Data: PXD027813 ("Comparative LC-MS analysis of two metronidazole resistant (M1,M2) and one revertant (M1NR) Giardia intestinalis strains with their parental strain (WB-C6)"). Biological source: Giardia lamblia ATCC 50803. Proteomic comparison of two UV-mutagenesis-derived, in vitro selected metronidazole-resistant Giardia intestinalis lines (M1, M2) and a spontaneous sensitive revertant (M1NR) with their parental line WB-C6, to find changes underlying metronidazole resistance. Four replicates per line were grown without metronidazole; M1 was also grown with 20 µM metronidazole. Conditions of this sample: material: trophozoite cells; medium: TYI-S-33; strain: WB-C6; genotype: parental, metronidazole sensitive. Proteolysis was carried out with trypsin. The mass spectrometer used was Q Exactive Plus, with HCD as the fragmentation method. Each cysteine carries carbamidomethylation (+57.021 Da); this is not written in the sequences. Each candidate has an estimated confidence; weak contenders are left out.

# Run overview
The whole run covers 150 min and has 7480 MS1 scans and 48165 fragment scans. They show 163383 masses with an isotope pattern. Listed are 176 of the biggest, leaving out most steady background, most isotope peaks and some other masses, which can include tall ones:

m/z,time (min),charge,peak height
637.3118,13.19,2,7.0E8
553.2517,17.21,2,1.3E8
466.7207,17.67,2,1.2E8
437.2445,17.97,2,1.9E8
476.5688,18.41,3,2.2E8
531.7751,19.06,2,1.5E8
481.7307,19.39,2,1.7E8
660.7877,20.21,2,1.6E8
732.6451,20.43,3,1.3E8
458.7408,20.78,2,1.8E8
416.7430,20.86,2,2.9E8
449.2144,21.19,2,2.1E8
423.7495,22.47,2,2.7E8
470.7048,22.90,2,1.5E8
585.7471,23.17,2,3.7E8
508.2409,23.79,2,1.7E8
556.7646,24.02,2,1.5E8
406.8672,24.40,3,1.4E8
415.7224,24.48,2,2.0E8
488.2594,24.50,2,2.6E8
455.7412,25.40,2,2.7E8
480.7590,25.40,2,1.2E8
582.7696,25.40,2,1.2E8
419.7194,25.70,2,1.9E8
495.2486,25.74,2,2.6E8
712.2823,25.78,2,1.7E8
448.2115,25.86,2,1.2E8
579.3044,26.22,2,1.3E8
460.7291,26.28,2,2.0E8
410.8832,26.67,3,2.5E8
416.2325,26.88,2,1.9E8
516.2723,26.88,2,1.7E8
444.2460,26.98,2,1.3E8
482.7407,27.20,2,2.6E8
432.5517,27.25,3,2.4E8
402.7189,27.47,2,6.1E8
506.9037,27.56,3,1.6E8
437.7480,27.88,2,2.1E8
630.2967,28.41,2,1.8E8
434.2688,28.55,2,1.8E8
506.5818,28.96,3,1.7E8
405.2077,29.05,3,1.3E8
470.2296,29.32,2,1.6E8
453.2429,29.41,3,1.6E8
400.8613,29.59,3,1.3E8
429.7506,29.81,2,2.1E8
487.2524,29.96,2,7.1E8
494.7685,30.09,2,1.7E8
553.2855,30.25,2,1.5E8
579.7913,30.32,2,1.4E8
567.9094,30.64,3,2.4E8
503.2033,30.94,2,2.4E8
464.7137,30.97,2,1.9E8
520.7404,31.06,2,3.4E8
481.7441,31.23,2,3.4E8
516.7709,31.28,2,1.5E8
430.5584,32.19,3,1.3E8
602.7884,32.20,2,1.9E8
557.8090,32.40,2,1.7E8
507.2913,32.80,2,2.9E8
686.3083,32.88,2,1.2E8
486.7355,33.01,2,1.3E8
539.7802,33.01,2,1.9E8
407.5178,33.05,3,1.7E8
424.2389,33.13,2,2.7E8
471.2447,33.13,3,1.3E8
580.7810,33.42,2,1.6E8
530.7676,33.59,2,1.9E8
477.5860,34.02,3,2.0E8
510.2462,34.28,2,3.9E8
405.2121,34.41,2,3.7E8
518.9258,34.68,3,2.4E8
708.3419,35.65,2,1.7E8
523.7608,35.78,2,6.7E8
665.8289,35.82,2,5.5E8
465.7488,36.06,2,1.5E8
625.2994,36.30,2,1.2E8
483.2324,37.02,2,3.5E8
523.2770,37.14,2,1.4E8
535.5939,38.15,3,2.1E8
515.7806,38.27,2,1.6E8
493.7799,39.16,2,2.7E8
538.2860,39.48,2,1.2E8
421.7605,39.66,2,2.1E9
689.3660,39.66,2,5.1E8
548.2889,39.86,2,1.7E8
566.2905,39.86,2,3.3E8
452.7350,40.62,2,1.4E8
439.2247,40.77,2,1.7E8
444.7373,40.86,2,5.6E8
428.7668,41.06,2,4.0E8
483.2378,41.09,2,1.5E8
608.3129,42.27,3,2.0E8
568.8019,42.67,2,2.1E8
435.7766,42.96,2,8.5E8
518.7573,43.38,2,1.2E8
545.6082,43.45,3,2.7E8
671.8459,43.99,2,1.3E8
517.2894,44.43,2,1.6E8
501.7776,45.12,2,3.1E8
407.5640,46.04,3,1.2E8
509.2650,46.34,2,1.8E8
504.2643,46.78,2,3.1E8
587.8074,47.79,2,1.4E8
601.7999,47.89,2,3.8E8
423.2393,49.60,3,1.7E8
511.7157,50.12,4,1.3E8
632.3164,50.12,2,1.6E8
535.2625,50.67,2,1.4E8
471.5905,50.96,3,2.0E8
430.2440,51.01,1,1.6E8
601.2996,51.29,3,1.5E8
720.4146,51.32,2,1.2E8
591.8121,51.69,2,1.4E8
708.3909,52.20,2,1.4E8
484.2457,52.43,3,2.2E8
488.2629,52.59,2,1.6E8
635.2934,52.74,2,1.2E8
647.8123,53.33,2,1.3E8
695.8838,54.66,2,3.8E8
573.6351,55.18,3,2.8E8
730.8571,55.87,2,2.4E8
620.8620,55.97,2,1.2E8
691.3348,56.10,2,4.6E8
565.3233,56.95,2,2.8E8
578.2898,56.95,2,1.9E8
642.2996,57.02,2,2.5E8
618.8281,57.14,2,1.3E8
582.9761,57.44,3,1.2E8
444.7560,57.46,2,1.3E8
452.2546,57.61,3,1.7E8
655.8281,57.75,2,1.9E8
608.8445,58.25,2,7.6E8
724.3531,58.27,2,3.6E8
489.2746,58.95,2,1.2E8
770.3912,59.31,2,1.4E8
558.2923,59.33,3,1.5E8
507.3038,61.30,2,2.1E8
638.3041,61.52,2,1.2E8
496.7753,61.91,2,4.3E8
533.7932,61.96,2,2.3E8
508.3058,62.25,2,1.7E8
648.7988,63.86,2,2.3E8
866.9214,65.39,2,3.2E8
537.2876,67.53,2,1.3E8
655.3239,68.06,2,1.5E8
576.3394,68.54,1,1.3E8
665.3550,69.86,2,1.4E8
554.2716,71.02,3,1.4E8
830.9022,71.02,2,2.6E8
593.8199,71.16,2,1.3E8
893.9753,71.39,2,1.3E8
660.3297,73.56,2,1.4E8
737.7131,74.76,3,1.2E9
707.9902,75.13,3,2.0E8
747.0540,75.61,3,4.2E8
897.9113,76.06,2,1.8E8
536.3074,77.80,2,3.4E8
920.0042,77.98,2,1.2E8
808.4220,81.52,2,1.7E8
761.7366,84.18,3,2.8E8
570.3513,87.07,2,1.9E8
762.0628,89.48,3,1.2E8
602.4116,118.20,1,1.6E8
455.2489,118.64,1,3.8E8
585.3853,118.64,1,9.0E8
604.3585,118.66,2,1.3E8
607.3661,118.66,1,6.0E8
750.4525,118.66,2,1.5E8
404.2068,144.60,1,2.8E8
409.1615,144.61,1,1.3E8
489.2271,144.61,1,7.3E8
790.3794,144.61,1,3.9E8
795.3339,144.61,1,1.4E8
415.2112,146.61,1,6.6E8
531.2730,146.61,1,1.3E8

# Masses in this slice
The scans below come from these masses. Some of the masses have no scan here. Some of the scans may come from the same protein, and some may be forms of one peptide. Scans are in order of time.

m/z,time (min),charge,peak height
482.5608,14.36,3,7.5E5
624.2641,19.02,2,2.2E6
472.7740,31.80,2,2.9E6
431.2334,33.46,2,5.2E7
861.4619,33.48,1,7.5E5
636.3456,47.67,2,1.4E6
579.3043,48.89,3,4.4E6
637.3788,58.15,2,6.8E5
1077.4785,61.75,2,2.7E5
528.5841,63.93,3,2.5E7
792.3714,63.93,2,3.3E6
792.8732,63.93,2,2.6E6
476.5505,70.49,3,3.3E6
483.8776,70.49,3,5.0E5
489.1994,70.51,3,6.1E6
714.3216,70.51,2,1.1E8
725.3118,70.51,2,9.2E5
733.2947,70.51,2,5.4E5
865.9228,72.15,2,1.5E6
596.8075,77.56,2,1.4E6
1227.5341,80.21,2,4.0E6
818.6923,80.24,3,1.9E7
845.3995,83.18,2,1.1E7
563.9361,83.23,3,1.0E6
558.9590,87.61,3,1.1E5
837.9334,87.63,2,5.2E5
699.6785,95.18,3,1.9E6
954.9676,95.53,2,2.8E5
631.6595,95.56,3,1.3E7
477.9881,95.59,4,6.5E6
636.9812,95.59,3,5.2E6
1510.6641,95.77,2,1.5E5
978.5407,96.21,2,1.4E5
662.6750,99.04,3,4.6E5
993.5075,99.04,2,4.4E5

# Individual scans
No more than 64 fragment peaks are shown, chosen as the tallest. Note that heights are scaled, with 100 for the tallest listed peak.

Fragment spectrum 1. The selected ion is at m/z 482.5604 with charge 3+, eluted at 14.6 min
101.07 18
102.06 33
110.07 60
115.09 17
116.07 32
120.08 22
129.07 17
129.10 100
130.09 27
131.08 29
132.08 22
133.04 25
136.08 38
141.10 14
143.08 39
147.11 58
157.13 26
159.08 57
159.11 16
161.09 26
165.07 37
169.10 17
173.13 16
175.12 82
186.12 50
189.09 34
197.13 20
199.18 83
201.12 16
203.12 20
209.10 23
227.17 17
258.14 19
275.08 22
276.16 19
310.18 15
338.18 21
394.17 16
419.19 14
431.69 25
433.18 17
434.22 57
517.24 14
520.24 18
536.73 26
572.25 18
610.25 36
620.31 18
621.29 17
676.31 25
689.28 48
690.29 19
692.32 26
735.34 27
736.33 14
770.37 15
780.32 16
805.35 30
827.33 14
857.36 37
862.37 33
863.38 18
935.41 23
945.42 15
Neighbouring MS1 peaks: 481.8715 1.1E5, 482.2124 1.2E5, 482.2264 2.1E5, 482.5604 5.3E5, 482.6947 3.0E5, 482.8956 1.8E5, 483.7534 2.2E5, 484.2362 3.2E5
Identified fragments: 101.07 -> immonium Q, 102.06 -> immonium E, 110.07 -> immonium H, 161.09 -> a2, 175.12 -> y1, 189.09 -> b2, 419.19 -> y3, 520.24 -> y4, 536.73 -> y9²⁺, 572.25 -> y10²⁺, 621.29 -> y5, 935.41 -> y8
Leading candidate: STIAHAQDTTEDR with an M+1 precursor, 0.99

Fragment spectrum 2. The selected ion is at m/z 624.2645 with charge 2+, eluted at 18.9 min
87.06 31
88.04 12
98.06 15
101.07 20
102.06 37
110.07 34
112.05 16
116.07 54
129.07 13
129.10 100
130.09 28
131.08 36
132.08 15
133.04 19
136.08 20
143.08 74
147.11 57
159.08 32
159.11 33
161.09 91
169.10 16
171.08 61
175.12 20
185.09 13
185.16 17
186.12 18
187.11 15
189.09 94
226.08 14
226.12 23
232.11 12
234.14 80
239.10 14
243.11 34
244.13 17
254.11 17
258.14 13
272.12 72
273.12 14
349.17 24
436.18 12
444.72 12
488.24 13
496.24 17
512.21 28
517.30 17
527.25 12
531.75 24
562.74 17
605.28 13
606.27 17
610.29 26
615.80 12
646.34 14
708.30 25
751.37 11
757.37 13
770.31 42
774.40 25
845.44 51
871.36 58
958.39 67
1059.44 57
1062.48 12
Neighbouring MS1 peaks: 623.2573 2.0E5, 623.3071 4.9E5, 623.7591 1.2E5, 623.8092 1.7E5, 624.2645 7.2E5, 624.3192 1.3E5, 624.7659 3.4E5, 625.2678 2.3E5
Identified fragments: 87.06 -> immonium N, 88.04 -> immonium D, 129.10 -> y1-H2O, 130.09 -> y1-NH3, 133.04 -> immonium C(cam), 147.11 -> y1, 161.09 -> a2, 171.08 -> b2-H2O, 189.09 -> b2, 234.14 -> y2, 272.12 -> b3-H2O, 349.17 -> y3, 436.18 -> y7²⁺, 496.24 -> y4, 610.29 -> y5, 770.31 -> y6, 871.36 -> y7, 958.39 -> y8, 1059.44 -> y9
Leading candidate: STTSTCNFDSK, 0.99

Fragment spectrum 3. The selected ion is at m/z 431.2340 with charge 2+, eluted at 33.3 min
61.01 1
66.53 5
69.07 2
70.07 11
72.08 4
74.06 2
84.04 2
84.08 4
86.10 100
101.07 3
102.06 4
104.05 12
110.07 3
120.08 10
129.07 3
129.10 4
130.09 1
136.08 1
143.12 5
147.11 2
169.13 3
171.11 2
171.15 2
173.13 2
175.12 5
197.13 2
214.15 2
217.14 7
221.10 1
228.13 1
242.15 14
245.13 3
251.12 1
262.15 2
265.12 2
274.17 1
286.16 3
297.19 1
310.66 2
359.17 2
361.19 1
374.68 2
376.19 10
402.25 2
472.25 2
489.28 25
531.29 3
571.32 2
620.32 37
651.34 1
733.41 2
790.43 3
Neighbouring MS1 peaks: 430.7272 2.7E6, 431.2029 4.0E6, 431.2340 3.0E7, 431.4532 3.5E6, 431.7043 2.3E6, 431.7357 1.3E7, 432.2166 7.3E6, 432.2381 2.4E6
Identified fragments: 86.10 -> immonium L/I, 101.07 -> a2, 104.05 -> immonium M, 129.07 -> b2, 143.12 -> internal GI-CO, 171.11 -> internal GI, 175.12 -> y1, 214.15 -> a3, 217.14 -> internal IM-CO, 228.13 -> internal LN, 242.15 -> b3, 245.13 -> internal IM, 262.15 -> y2, 310.66 -> y5²⁺, 359.17 -> y3-NH3, 376.19 -> y3, 472.25 -> y4-NH3, 489.28 -> y4, 620.32 -> y5, 733.41 -> y6, 790.43 -> y7
Leading candidate: AGIMLNSR, 0.99

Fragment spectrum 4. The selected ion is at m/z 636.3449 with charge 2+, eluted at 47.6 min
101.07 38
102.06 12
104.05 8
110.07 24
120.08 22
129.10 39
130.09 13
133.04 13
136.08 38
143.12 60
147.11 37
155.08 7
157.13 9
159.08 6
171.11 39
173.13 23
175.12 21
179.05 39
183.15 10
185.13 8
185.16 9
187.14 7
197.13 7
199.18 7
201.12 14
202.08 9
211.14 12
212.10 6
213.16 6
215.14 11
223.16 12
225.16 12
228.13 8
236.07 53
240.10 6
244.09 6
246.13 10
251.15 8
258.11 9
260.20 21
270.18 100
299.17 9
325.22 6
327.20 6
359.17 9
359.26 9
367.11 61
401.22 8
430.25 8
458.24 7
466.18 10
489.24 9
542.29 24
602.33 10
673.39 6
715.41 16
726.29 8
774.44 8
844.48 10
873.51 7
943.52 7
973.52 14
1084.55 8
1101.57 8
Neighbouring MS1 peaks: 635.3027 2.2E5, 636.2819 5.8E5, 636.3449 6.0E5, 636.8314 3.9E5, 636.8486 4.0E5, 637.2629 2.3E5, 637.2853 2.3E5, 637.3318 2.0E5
Identified fragments: 101.07 -> immonium Q, 102.06 -> immonium E, 129.10 -> y1-H2O, 130.09 -> y1-NH3, 143.12 -> a2, 147.11 -> y1, 171.11 -> b2, 260.20 -> y2, 299.17 -> b3, 359.26 -> y3, 542.29 -> y9-H2O²⁺, 844.48 -> y7, 973.52 -> y8, 1084.55 -> y9-NH3, 1101.57 -> y9
Leading candidate: AVQEDEQLVIK, 0.99

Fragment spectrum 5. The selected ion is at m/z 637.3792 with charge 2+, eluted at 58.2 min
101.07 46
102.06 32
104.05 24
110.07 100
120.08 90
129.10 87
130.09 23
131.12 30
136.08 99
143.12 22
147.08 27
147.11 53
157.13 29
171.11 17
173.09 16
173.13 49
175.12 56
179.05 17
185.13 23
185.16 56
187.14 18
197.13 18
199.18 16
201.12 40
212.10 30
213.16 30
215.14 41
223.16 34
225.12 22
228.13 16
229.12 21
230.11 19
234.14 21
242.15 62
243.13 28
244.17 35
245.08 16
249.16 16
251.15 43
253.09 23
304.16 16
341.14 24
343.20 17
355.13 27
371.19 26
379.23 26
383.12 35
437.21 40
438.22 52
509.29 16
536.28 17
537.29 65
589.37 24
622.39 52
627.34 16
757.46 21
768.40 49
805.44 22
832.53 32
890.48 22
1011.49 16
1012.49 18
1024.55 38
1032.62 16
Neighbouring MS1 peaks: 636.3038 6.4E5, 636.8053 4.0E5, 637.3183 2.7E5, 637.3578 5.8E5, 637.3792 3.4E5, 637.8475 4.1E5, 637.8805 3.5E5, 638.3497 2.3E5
Identified fragments: 101.07 -> immonium Q, 102.06 -> immonium E, 129.10 -> y1-H2O, 130.09 -> y1-NH3, 147.11 -> y1, 225.12 -> b2-NH3, 242.15 -> b2, 244.17 -> y2, 343.20 -> a3, 371.19 -> b3, 622.39 -> y6, 832.53 -> y8, 1032.62 -> y10
Leading candidate: LQEAPLPPAIPK, 0.85

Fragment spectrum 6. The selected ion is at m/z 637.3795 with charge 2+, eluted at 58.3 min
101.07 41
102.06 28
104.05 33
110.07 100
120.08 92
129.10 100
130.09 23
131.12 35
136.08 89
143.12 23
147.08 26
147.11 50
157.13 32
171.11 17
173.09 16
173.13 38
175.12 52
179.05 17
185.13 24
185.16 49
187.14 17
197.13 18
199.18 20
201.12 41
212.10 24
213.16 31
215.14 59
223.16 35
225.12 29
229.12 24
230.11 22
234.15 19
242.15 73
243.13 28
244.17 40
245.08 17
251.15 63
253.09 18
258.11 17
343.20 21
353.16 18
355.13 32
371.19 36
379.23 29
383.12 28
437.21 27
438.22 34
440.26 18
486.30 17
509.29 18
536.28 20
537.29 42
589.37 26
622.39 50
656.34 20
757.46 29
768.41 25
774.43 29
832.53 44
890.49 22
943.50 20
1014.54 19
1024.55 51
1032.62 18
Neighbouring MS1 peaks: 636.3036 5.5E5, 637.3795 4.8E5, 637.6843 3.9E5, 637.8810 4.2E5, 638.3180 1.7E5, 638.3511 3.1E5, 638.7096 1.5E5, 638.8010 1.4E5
Same precursor as scan 5 and at about the same time. Recurring here: that scan's b2, b3, y1, y2, y6, y8 and y10.
Identified fragments: 101.07 -> immonium Q, 102.06 -> immonium E, 129.10 -> y1-H2O, 130.09 -> y1-NH3, 147.11 -> y1, 225.12 -> b2-NH3, 242.15 -> b2, 244.17 -> y2, 343.20 -> a3, 371.19 -> b3, 622.39 -> y6, 832.53 -> y8, 1032.62 -> y10
Leading candidate: LQEAPLPPAIPK, 0.90

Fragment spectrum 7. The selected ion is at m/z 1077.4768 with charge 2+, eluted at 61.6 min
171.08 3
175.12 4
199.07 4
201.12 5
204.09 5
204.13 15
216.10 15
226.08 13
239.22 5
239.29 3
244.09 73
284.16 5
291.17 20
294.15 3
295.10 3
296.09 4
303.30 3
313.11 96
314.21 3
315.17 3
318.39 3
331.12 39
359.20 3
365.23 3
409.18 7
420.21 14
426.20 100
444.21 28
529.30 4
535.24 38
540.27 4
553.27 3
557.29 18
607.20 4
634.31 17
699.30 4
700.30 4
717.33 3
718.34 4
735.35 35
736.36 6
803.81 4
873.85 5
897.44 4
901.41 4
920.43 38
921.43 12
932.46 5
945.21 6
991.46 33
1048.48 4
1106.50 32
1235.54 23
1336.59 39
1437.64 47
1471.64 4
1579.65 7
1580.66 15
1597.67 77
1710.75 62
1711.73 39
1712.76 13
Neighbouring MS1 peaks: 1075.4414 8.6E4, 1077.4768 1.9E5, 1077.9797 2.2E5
Identified fragments: 201.12 -> internal SI, 204.13 -> y2, 216.10 -> a2, 226.08 -> b2-H2O, 244.09 -> b2, 291.17 -> y3, 313.11 -> b3-H2O, 314.21 -> internal SII, 331.12 -> b3, 420.21 -> y4, 426.20 -> b4-H2O, 444.21 -> b4, 529.30 -> a5, 535.24 -> y5, 540.27 -> b5-NH3, 557.29 -> b5, 634.31 -> y6, 700.30 -> b6-NH3, 735.35 -> y7, 901.41 -> b8-H2O, 920.43 -> y9, 991.46 -> y10, 1106.50 -> y11, 1235.54 -> y12, 1336.59 -> y13, 1437.64 -> y14, 1579.65 -> y15-H2O, 1580.66 -> y15-NH3, 1597.67 -> y15, 1710.75 -> y16
Leading candidate: NESIICTTEDAGQTVDESGK, 0.99

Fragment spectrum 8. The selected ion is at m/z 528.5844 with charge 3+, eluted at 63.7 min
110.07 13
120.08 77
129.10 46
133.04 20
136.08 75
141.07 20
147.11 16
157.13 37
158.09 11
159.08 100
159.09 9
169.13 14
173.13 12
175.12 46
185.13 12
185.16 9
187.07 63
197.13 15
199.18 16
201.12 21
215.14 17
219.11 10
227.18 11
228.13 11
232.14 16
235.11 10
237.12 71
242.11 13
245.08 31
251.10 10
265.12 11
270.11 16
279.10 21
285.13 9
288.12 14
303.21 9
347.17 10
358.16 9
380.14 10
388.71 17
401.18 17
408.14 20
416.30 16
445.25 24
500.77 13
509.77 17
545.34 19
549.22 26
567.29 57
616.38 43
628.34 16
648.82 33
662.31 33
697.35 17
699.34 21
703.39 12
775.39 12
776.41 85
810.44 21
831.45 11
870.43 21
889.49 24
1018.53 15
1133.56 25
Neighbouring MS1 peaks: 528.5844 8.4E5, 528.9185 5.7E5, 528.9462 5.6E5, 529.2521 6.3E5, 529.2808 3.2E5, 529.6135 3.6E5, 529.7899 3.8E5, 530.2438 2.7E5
Identified fragments: 133.04 -> immonium C(cam), 136.08 -> immonium Y, 158.09 -> y1-NH3, 159.08 -> a2, 175.12 -> y1, 187.07 -> b2, 237.12 -> internal TY-CO, 245.08 -> internal DE, 251.10 -> internal YD-CO, 265.12 -> internal TY, 270.11 -> b3-H2O, 279.10 -> internal YD, 288.12 -> b3, 303.21 -> y2, 358.16 -> internal DEI, 380.14 -> internal TYD, 388.71 -> y6²⁺, 408.14 -> internal YDE, 416.30 -> y3, 445.25 -> y7²⁺, 500.77 -> y8-H2O²⁺, 509.77 -> y8²⁺, 545.34 -> y4, 567.29 -> y9²⁺, 616.38 -> y5, 648.82 -> y10²⁺, 699.34 -> y11²⁺, 776.41 -> y6, 889.49 -> y7, 1018.53 -> y8, 1133.56 -> y9
Leading candidate: DATYDEICAEIKR, 0.99

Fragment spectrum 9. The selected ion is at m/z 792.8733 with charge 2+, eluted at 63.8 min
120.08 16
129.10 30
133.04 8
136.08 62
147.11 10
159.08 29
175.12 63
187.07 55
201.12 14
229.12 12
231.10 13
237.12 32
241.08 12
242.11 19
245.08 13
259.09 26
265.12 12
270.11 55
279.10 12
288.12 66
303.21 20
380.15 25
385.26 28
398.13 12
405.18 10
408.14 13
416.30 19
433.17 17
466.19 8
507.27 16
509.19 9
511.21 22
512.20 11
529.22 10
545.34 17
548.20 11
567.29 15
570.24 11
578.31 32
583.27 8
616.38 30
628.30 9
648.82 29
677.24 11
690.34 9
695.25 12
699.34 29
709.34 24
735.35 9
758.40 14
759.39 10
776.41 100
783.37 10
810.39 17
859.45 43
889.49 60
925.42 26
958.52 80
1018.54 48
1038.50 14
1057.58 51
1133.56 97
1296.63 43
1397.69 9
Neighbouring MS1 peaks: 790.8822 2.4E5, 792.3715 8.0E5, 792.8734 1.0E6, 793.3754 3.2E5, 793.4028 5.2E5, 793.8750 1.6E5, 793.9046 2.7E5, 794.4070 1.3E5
Identified fragments: 133.04 -> immonium C(cam), 136.08 -> immonium Y, 159.08 -> a2, 175.12 -> y1, 187.07 -> b2, 237.12 -> internal TY-CO, 245.08 -> internal DE, 265.12 -> internal TY, 270.11 -> b3-H2O, 279.10 -> internal YD, 288.12 -> b3, 303.21 -> y2, 380.15 -> internal TYD, 408.14 -> internal YDE, 416.30 -> y3, 433.17 -> b4-H2O, 509.19 -> internal TYDE, 545.34 -> y4, 548.20 -> b5-H2O, 567.29 -> y9²⁺, 616.38 -> y5, 648.82 -> y10²⁺, 677.24 -> b6-H2O, 690.34 -> y11-H2O²⁺, 695.25 -> b6, 699.34 -> y11²⁺, 758.40 -> y6-H2O, 776.41 -> y6, 783.37 -> prec-H2O²⁺, 889.49 -> y7, 1018.54 -> y8, 1133.56 -> y9, 1296.63 -> y10, 1397.69 -> y11
Leading candidate: DATYDEICAEIKR with an M+1 precursor, 0.99

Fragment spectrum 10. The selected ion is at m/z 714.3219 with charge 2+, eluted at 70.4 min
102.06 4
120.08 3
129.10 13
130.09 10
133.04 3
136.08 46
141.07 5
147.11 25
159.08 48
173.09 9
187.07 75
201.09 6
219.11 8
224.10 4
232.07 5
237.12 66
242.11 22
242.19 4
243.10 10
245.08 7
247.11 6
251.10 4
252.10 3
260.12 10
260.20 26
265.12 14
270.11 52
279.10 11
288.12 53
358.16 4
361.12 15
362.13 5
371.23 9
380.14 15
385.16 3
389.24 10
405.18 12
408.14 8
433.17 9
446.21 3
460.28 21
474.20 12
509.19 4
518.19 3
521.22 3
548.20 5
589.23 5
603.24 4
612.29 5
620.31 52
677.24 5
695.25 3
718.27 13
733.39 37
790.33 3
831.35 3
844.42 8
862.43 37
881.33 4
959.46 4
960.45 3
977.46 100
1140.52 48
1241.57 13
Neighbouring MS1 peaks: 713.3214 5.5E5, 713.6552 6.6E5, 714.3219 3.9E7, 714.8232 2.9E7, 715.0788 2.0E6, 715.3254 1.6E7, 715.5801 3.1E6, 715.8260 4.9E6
Compared with scan 8, this peptide measures about 156.10 Da lighter. Shared peaks include scan 8's b2 and b3. Moved by the same mass: that scan's y2 to 147.11 (y1 here), y3 to 260.20 (y2 here), y4 to 389.24 (y3 here), y5 to 460.28 (y4 here), y6 to 620.31 (y5 here).
Identified fragments: 102.06 -> immonium E, 129.10 -> y1-H2O, 130.09 -> y1-NH3, 133.04 -> immonium C(cam), 136.08 -> immonium Y, 147.11 -> y1, 159.08 -> a2, 173.09 -> internal AT, 187.07 -> b2, 201.09 -> internal AE, 232.07 -> internal CA, 237.12 -> internal TY-CO, 242.19 -> y2-H2O, 245.08 -> internal DE, 247.11 -> internal TY-H2O, 251.10 -> internal YD-CO, 260.12 -> a3, 260.20 -> y2, 265.12 -> internal TY, 270.11 -> b3-H2O, 279.10 -> internal YD, 288.12 -> b3, 358.16 -> internal DEI, 361.12 -> internal CAE, 371.23 -> y3-H2O, 380.14 -> internal TYD, 389.24 -> y3, 408.14 -> internal YDE, 433.17 -> b4-H2O, 460.28 -> y4, 474.20 -> internal EICA, 509.19 -> internal TYDE, 518.19 -> internal DEIC, 521.22 -> internal YDEI, 548.20 -> b5-H2O, 612.29 -> y10-H2O²⁺, 620.31 -> y5, 677.24 -> b6-H2O, 695.25 -> b6, 733.39 -> y6, 790.33 -> b7-H2O, 844.42 -> y7-H2O, 862.43 -> y7, 959.46 -> y8-H2O, 977.46 -> y8, 1140.52 -> y9, 1241.57 -> y10
Leading candidate: DATYDEICAEIK, 0.99

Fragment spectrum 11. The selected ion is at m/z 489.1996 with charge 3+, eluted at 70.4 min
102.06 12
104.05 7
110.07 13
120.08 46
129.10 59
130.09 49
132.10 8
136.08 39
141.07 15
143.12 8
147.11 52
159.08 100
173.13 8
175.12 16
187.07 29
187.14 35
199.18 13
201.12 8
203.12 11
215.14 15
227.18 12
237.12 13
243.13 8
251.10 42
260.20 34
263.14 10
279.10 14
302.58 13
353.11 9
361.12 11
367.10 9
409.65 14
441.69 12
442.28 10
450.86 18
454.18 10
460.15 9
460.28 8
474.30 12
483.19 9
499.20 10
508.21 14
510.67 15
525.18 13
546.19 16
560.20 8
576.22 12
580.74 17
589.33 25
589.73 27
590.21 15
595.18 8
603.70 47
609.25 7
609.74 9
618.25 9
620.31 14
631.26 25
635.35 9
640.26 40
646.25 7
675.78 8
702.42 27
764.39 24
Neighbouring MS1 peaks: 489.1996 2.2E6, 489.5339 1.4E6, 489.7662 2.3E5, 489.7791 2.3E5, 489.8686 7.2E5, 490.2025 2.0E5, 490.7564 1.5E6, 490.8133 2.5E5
Against scan 10, this peptide measures about 37.95 Da heavier. Recurring here: scan 10's b2, y1, y2, y4 and y5.
Identified fragments: 102.06 -> immonium E, 129.10 -> y1-H2O, 130.09 -> y1-NH3, 136.08 -> immonium Y, 147.11 -> y1, 159.08 -> a2, 187.07 -> b2, 260.20 -> y2, 361.12 -> internal CAE, 450.86 -> y11³⁺, 460.28 -> y4, 483.19 -> prec-H2O³⁺, 499.20 -> y8-H2O²⁺, 508.21 -> y8²⁺, 580.74 -> y9-H2O²⁺, 620.31 -> y5, 631.26 -> y10-H2O²⁺, 640.26 -> y10²⁺, 675.78 -> y11²⁺
Leading candidate: DATYDEICAEIK with a calcium ion in place of two protons (+37.947 Da); the site is not settled, 0.90

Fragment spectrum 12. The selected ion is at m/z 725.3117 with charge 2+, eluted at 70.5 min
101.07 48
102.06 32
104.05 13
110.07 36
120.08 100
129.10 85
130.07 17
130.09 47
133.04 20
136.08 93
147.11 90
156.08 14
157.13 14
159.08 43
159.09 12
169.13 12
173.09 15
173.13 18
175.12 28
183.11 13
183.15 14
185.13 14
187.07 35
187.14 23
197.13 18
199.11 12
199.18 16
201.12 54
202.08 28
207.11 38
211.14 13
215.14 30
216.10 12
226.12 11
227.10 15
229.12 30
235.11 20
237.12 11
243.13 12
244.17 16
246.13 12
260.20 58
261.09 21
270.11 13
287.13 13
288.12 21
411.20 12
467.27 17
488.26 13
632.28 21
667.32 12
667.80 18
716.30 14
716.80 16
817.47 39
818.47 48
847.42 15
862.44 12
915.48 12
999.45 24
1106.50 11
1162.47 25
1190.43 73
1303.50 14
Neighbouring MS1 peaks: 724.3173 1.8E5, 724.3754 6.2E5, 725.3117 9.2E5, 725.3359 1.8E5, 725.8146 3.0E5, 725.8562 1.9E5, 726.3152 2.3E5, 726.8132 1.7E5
Compared with scan 10, the neutral mass is about 21.98 Da heavier. Shared peaks include scan 10's b2, b3, y1, y2 and y7. Moved by the same mass: scan 10's y8 to 999.45.
Identified fragments: 102.06 -> immonium E, 129.10 -> y1-H2O, 130.09 -> y1-NH3, 133.04 -> immonium C(cam), 136.08 -> immonium Y, 147.11 -> y1, 159.08 -> a2, 187.07 -> b2, 260.20 -> y2, 270.11 -> b3-H2O, 288.12 -> b3, 632.28 -> y10²⁺, 667.80 -> y11²⁺, 716.30 -> prec-H2O²⁺, 716.80 -> prec-NH3²⁺, 862.44 -> y7, 999.45 -> y8, 1190.43 -> b10, 1303.50 -> b11
Leading candidate: DATYDEICAEIK, carrying a sodium ion in place of a proton (+21.982 Da) at an undetermined site, 0.90

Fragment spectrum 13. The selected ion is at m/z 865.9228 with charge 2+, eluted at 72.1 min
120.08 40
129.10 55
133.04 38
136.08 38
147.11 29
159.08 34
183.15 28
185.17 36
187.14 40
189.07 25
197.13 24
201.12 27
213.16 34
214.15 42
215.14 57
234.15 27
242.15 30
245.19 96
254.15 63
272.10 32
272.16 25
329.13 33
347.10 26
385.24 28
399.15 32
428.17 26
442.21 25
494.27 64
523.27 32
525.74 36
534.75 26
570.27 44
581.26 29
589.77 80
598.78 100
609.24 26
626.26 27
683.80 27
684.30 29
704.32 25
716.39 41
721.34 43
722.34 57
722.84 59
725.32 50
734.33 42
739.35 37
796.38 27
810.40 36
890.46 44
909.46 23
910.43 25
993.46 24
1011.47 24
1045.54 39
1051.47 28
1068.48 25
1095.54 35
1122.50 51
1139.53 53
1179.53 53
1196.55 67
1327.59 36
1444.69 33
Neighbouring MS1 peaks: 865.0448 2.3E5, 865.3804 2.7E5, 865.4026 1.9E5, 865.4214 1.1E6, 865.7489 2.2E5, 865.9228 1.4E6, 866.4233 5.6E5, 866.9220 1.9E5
Identified fragments: 129.10 -> a2, 136.08 -> immonium Y, 147.11 -> y1, 234.15 -> y2, 810.40 -> y7, 909.46 -> y8, 1095.54 -> y9
Leading candidate: VGTQSYWVYADQVSK, 0.85

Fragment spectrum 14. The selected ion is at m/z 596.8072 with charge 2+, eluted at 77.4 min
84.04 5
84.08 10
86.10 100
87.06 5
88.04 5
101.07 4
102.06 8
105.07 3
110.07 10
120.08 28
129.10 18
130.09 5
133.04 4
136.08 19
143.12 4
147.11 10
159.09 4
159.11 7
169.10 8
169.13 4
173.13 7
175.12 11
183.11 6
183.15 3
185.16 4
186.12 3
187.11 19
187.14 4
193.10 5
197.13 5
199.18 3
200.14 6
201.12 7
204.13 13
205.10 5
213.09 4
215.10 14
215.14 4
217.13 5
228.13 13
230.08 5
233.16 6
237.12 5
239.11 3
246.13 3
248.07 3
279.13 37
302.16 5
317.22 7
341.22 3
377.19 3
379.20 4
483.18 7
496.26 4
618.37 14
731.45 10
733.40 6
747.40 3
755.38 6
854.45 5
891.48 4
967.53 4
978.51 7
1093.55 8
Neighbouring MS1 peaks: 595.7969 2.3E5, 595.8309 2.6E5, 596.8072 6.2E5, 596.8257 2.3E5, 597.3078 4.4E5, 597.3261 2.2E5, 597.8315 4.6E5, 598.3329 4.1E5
Identified fragments: 84.08 -> immonium K-NH3, 86.10 -> immonium L/I, 88.04 -> immonium D, 129.10 -> y1-H2O, 130.09 -> y1-NH3, 133.04 -> immonium C(cam), 147.11 -> y1, 186.12 -> y2-H2O, 187.11 -> a2, 204.13 -> y2, 215.10 -> b2, 302.16 -> internal LGM, 317.22 -> y3, 618.37 -> y6, 731.45 -> y7, 891.48 -> y8, 978.51 -> y9
Leading candidate: VDSCLGMLLGK, 0.99

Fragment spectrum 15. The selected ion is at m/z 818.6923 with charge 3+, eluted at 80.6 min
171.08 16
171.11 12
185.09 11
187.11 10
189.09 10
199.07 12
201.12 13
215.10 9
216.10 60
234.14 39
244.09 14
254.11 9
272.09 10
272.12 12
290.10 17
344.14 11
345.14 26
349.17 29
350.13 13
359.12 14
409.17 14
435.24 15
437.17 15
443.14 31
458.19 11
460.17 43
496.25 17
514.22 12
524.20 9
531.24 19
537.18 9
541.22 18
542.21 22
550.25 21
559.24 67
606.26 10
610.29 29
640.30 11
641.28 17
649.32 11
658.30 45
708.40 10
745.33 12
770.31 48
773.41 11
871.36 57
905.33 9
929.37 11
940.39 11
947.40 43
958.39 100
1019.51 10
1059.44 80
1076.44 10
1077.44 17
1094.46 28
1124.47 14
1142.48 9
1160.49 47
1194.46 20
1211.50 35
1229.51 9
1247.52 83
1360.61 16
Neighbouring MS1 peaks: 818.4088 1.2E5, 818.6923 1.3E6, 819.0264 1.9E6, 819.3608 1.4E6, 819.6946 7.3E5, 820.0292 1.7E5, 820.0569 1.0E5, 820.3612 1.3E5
Against scan 2, the neutral mass is about 1206.54 Da heavier. Shared peaks include scan 2's y2, y3, y5, y6, y7, y8 and y9.
Identified fragments: 171.08 -> internal ST-H2O, 187.11 -> internal VS, 189.09 -> internal ST, 199.07 -> b2-NH3, 201.12 -> internal LS, 215.10 -> internal DV, 216.10 -> b2, 234.14 -> y2, 244.09 -> internal NE, 272.09 -> internal SSD-H2O, 290.10 -> internal SSD, 344.14 -> internal EDV, 345.14 -> b3, 349.17 -> y3, 350.13 -> internal SDF, 359.12 -> internal NED, 437.17 -> internal SSDF, 443.14 -> b4-NH3, 458.19 -> internal NEDV, 460.17 -> b4, 531.24 -> a5, 537.18 -> internal CNFD, 541.22 -> b5-H2O, 542.21 -> b5-NH3, 559.24 -> b5, 610.29 -> y5, 640.30 -> b6-H2O, 641.28 -> b6-NH3, 658.30 -> b6, 745.33 -> b7, 770.31 -> y6, 871.36 -> y7, 940.39 -> y8-H2O, 947.40 -> b9, 958.39 -> y8, 1059.44 -> y9, 1076.44 -> b10-H2O, 1077.44 -> b10-NH3, 1094.46 -> b10, 1142.48 -> y10-H2O, 1160.49 -> y10, 1229.51 -> y11-H2O, 1247.52 -> y11, 1360.61 -> y12
Leading candidate: TNEDVVSSDFLSTTSTCNFDSK, 0.99

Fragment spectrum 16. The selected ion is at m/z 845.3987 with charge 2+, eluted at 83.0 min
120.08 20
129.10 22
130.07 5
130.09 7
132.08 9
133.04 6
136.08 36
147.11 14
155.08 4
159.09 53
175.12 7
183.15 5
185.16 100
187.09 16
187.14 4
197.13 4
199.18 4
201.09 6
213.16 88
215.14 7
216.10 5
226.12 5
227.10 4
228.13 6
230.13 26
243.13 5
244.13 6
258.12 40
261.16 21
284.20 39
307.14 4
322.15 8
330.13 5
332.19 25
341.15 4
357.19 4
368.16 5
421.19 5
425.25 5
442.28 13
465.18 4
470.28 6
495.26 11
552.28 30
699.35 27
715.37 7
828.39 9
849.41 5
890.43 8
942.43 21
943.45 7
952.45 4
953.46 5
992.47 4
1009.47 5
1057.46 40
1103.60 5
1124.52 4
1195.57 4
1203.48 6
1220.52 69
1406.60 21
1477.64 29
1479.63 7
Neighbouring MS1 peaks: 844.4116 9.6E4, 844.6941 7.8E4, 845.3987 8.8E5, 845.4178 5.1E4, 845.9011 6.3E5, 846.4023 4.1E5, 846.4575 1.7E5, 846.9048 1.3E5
Identified fragments: 120.08 -> immonium F, 129.10 -> y1-H2O, 130.09 -> y1-NH3, 136.08 -> immonium Y, 147.11 -> y1, 159.09 -> immonium W, 185.16 -> a2, 213.16 -> b2, 230.13 -> internal AW-CO, 244.13 -> y2-NH3, 258.12 -> internal AW, 261.16 -> y2, 284.20 -> b3, 332.19 -> y3, 368.16 -> internal FGY, 421.19 -> internal AWY, 442.28 -> a4, 465.18 -> internal WYD, 470.28 -> b4, 495.26 -> y4, 552.28 -> y5, 699.35 -> y6, 828.39 -> y7, 942.43 -> y8, 1057.46 -> y9, 1220.52 -> y10, 1406.60 -> y11, 1477.64 -> y12
Leading candidate: LVAWYDNEFGYANK, 0.99

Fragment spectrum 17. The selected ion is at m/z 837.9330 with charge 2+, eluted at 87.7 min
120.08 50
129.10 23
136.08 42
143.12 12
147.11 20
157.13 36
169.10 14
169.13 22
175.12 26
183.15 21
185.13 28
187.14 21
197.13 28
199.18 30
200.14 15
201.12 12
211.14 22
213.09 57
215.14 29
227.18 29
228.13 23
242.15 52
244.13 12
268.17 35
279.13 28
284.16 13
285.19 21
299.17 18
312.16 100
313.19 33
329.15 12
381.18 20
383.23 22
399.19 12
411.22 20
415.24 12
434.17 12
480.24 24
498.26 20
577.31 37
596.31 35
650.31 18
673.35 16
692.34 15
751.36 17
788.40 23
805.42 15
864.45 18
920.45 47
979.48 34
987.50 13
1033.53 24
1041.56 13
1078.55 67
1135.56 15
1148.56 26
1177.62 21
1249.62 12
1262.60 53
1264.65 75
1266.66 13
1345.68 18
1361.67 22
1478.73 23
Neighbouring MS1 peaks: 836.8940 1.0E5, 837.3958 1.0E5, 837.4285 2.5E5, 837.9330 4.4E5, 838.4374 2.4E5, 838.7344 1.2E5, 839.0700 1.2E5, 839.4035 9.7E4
Identified fragments: 129.10 -> y1-H2O, 147.11 -> y1, 169.13 -> a2, 197.13 -> b2, 284.16 -> a3, 312.16 -> b3, 399.19 -> internal PDVS, 411.22 -> b4, 480.24 -> b5-H2O, 498.26 -> b5, 673.35 -> y12-H2O²⁺, 751.36 -> y6, 788.40 -> y14²⁺, 864.45 -> y7, 979.48 -> y8, 1078.55 -> y9, 1177.62 -> y10, 1264.65 -> y11, 1478.73 -> y13
Leading candidate: VPDVSVVDLTCTLEK, 0.99

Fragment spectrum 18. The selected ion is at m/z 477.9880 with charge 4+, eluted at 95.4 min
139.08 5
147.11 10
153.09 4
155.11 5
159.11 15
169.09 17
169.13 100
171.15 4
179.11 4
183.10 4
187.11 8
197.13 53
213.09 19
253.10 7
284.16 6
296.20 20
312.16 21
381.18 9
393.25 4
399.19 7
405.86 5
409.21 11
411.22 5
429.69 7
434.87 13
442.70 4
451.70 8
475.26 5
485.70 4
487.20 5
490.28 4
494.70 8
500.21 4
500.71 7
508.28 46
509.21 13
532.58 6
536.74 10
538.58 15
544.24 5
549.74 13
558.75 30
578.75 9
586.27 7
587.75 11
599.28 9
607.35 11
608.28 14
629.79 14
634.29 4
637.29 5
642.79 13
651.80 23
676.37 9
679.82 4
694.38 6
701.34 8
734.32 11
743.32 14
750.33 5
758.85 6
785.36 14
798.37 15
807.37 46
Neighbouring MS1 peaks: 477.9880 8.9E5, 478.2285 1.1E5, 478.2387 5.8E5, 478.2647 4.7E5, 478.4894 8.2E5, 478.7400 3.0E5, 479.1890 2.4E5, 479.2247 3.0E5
Identified fragments: 147.11 -> y1, 159.11 -> internal VS-CO, 169.13 -> a2, 187.11 -> internal VS, 197.13 -> b2, 213.09 -> internal PD, 296.20 -> b3, 312.16 -> internal VPD, 393.25 -> b4, 399.19 -> internal PDVS, 409.21 -> internal PVPD, 411.22 -> internal VPDV, 490.28 -> y4, 500.21 -> y8-H2O²⁺, 508.28 -> b5, 509.21 -> y8²⁺, 549.74 -> y9-H2O²⁺, 558.75 -> y9²⁺, 599.28 -> y10-H2O²⁺, 607.35 -> b6, 642.79 -> y11-H2O²⁺, 651.80 -> y11²⁺, 676.37 -> b7-H2O, 694.38 -> b7, 701.34 -> y12²⁺, 750.33 -> y13-NH3²⁺, 758.85 -> y13²⁺, 798.37 -> y14-H2O²⁺, 807.37 -> y14²⁺
Leading candidate: VPVPDVSVVDLTCTLEK with a calcium ion in place of two protons (+37.947 Da) (unlocalised), 0.90

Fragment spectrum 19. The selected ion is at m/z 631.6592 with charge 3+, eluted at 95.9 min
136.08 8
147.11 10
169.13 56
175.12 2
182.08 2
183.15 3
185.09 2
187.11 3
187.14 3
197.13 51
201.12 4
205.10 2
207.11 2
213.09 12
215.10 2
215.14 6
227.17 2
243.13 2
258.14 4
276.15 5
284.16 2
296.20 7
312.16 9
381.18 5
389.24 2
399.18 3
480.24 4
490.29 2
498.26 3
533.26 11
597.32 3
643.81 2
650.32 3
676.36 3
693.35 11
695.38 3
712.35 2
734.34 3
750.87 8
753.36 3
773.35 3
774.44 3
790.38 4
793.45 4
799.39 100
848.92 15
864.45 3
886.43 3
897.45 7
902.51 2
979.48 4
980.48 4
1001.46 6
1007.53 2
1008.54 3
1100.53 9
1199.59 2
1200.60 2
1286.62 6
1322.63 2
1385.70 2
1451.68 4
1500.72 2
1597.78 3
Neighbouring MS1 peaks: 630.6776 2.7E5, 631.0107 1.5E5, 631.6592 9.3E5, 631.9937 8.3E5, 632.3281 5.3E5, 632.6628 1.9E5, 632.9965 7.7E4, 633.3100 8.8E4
Identified fragments: nothing assigned
Leading candidate: none found

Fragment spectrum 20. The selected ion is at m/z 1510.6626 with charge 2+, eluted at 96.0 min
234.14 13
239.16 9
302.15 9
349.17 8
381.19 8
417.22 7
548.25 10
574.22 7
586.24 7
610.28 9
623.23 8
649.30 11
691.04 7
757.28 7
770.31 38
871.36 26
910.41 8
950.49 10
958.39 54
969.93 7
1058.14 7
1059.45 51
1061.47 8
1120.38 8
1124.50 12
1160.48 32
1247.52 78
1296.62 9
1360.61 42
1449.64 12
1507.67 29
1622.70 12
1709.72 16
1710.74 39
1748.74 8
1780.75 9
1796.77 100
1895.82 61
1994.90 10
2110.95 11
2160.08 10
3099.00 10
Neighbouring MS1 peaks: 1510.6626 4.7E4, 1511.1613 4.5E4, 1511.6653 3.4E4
Identified fragments: 234.14 -> y2, 302.15 -> b3, 349.17 -> y3, 548.25 -> b5-H2O, 610.28 -> y5, 649.30 -> b6-H2O, 770.31 -> y6, 871.36 -> y7, 910.41 -> b8, 958.39 -> y8, 1059.45 -> y9, 1124.50 -> b10, 1160.48 -> y10, 1247.52 -> y11, 1360.61 -> y12, 1507.67 -> y13, 1622.70 -> y14, 1709.72 -> y15, 1710.74 -> y15+i, 1796.77 -> y16, 1895.82 -> y17, 1994.90 -> y18
Leading candidate: GIMTYTNEDVVSSDFLSTTSTCNFDSK with an M+1 precursor, 0.99

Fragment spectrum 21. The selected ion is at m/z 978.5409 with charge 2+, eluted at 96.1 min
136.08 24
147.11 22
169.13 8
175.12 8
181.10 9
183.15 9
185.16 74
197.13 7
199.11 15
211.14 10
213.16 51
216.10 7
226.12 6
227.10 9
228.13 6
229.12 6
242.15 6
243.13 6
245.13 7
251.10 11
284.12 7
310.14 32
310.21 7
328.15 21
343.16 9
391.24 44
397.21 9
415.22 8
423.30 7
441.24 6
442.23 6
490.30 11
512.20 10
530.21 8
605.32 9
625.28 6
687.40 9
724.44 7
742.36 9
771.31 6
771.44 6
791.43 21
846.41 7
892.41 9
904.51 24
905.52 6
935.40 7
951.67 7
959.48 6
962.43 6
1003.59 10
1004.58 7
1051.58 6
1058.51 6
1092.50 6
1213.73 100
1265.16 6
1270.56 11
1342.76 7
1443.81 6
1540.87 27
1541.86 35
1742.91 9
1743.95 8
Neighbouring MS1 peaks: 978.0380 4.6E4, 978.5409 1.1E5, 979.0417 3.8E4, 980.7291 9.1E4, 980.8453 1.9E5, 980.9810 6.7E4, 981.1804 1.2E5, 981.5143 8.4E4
Identified fragments: 147.11 -> y1, 169.13 -> internal VP-CO, 181.10 -> internal PT-H2O, 183.15 -> internal PI-CO, 185.16 -> a2, 197.13 -> internal VP, 199.11 -> internal PT, 211.14 -> internal PI, 213.16 -> b2, 227.10 -> internal EP, 245.13 -> internal PF, 310.14 -> internal PTE-H2O, 310.21 -> internal PIV, 328.15 -> internal PTE, 391.24 -> y3, 397.21 -> b4-H2O, 415.22 -> b4, 423.30 -> internal PIVI, 441.24 -> internal TEPI, 490.30 -> y4, 605.32 -> y5, 742.36 -> b7, 791.43 -> y7, 904.51 -> y8, 1003.59 -> y9, 1051.58 -> b10, 1213.73 -> y11, 1342.76 -> y12, 1443.81 -> y13, 1540.87 -> y14, 1541.86 -> y14+i, 1742.91 -> y16
Leading candidate: IVSDPTEPIVISVDVPFK with an M+1 precursor, 0.99

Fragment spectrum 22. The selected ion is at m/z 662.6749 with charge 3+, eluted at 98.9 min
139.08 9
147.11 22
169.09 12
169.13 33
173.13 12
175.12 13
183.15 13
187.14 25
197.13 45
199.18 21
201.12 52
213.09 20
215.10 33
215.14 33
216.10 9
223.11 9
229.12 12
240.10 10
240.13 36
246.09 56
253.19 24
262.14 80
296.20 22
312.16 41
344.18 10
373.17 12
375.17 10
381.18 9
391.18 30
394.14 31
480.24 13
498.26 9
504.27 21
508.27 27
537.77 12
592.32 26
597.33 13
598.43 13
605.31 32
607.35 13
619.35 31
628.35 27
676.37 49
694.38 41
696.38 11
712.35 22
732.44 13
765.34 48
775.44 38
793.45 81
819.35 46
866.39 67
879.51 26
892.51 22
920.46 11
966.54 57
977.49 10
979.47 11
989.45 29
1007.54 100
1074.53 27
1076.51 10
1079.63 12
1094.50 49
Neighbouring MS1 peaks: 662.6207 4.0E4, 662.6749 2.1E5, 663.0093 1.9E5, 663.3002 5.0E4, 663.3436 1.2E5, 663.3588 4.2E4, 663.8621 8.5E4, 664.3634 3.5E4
Compared with scan 18, the neutral mass is about 77.08 Da heavier. Recurring here: that scan's b2, b3, b5, b6 and b7.
Identified fragments: 169.13 -> a2, 187.14 -> internal LT-CO, 197.13 -> b2, 201.12 -> internal DL-CO, 213.09 -> internal PD, 215.10 -> internal DV, 215.14 -> internal LT, 229.12 -> internal DL, 262.14 -> y2, 296.20 -> b3, 312.16 -> internal VPD, 344.18 -> internal TLE, 373.17 -> y3-H2O, 375.17 -> internal LTC, 391.18 -> y3, 498.26 -> internal PDVSV, 504.27 -> y4, 508.27 -> b5, 605.31 -> y5, 607.35 -> b6, 676.37 -> b7-H2O, 694.38 -> b7, 765.34 -> y6, 775.44 -> b8-H2O, 793.45 -> b8, 866.39 -> y7, 892.51 -> b9, 979.47 -> y8, 1007.54 -> b10, 1094.50 -> y9
Leading candidate: VPVPDVSVVDLTCTLEKD, 0.99

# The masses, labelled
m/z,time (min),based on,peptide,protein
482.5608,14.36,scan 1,STIAHAQDTTEDR with an M+1 precursor,Serologically defined colon cancer antigen 1 (A8BMB1)
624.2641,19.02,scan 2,STTSTCNFDSK,GAP1
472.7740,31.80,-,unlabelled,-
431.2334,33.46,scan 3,AGIMLNSR,GAP1
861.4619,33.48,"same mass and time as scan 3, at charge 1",AGIMLNSR,GAP1
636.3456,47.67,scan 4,AVQEDEQLVIK,Serologically defined colon cancer antigen 1 (A8BMB1)
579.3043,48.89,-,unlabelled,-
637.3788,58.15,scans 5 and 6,LQEAPLPPAIPK,Uncharacterized protein (A8BPV9)
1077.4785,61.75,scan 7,NESIICTTEDAGQTVDESGK,Serologically defined colon cancer antigen 1 (A8BMB1)
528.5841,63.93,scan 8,DATYDEICAEIKR,GAP1
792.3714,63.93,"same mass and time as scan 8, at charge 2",DATYDEICAEIKR,GAP1
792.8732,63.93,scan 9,DATYDEICAEIKR with an M+1 precursor,GAP1
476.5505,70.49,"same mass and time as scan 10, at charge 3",DATYDEICAEIK,GAP1
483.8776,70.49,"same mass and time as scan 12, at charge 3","DATYDEICAEIK plus a sodium ion in place of a proton (+21.982 Da), site not determined",GAP1
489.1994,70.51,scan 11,"DATYDEICAEIK and a calcium ion in place of two protons (+37.947 Da), position not fixed by the fragments",GAP1
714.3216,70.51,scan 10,DATYDEICAEIK,GAP1
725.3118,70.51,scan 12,DATYDEICAEIK + a sodium ion in place of a proton (+21.982 Da) (site open),GAP1
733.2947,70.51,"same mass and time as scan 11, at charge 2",DATYDEICAEIK + a calcium ion in place of two protons (+37.947 Da) (site open),GAP1
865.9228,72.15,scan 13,VGTQSYWVYADQVSK,Serologically defined colon cancer antigen 1 (A8BMB1)
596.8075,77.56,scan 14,VDSCLGMLLGK,Uncharacterized protein (A8BPV9)
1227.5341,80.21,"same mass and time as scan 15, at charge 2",TNEDVVSSDFLSTTSTCNFDSK,GAP1
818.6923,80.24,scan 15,TNEDVVSSDFLSTTSTCNFDSK,GAP1
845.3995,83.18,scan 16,LVAWYDNEFGYANK,GAP1
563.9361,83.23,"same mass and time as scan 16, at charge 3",LVAWYDNEFGYANK,GAP1
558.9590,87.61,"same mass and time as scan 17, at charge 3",VPDVSVVDLTCTLEK,GAP1
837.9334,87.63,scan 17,VPDVSVVDLTCTLEK,GAP1
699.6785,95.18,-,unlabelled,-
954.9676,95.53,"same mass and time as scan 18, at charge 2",VPVPDVSVVDLTCTLEK with a calcium ion in place of two protons (+37.947 Da); the site is not settled,GAP1
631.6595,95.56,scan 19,unlabelled,-
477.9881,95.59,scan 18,"VPVPDVSVVDLTCTLEK, carrying a calcium ion in place of two protons (+37.947 Da) at an undetermined site",GAP1
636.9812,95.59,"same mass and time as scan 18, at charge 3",VPVPDVSVVDLTCTLEK with a calcium ion in place of two protons (+37.947 Da) (unlocalised),GAP1
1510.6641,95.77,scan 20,GIMTYTNEDVVSSDFLSTTSTCNFDSK with an M+1 precursor,GAP1
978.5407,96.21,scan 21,IVSDPTEPIVISVDVPFK with an M+1 precursor,Serologically defined colon cancer antigen 1 (A8BMB1)
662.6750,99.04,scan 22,VPVPDVSVVDLTCTLEKD,GAP1
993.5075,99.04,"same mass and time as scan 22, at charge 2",VPVPDVSVVDLTCTLEKD,GAP1

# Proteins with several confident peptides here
- Scans 1, 4, 7, 13 and 21: 5 peptides of Serologically defined colon cancer antigen 1 (GL50803_004043, A8BMB1). These scans cover residues 242-252, 367-379, 514-531, 695-709 and 770-789 of its 1063 residues.
- Scans 2, 3, 8, 9, 10, 11, 12, 15, 16, 17, 18, 20 and 22: 10 peptides of Glyceraldehyde-3-phosphate dehydrogenase 1 (GAP1, P53429). These scans cover residues 235-264, 272-306 and 310-323 of its 337 residues.
- Scans 5, 6 and 14: 2 peptides of Uncharacterized protein (GL50803_0015600, A8BPV9). These scans cover residues 23-33 and 154-165 of its 177 residues.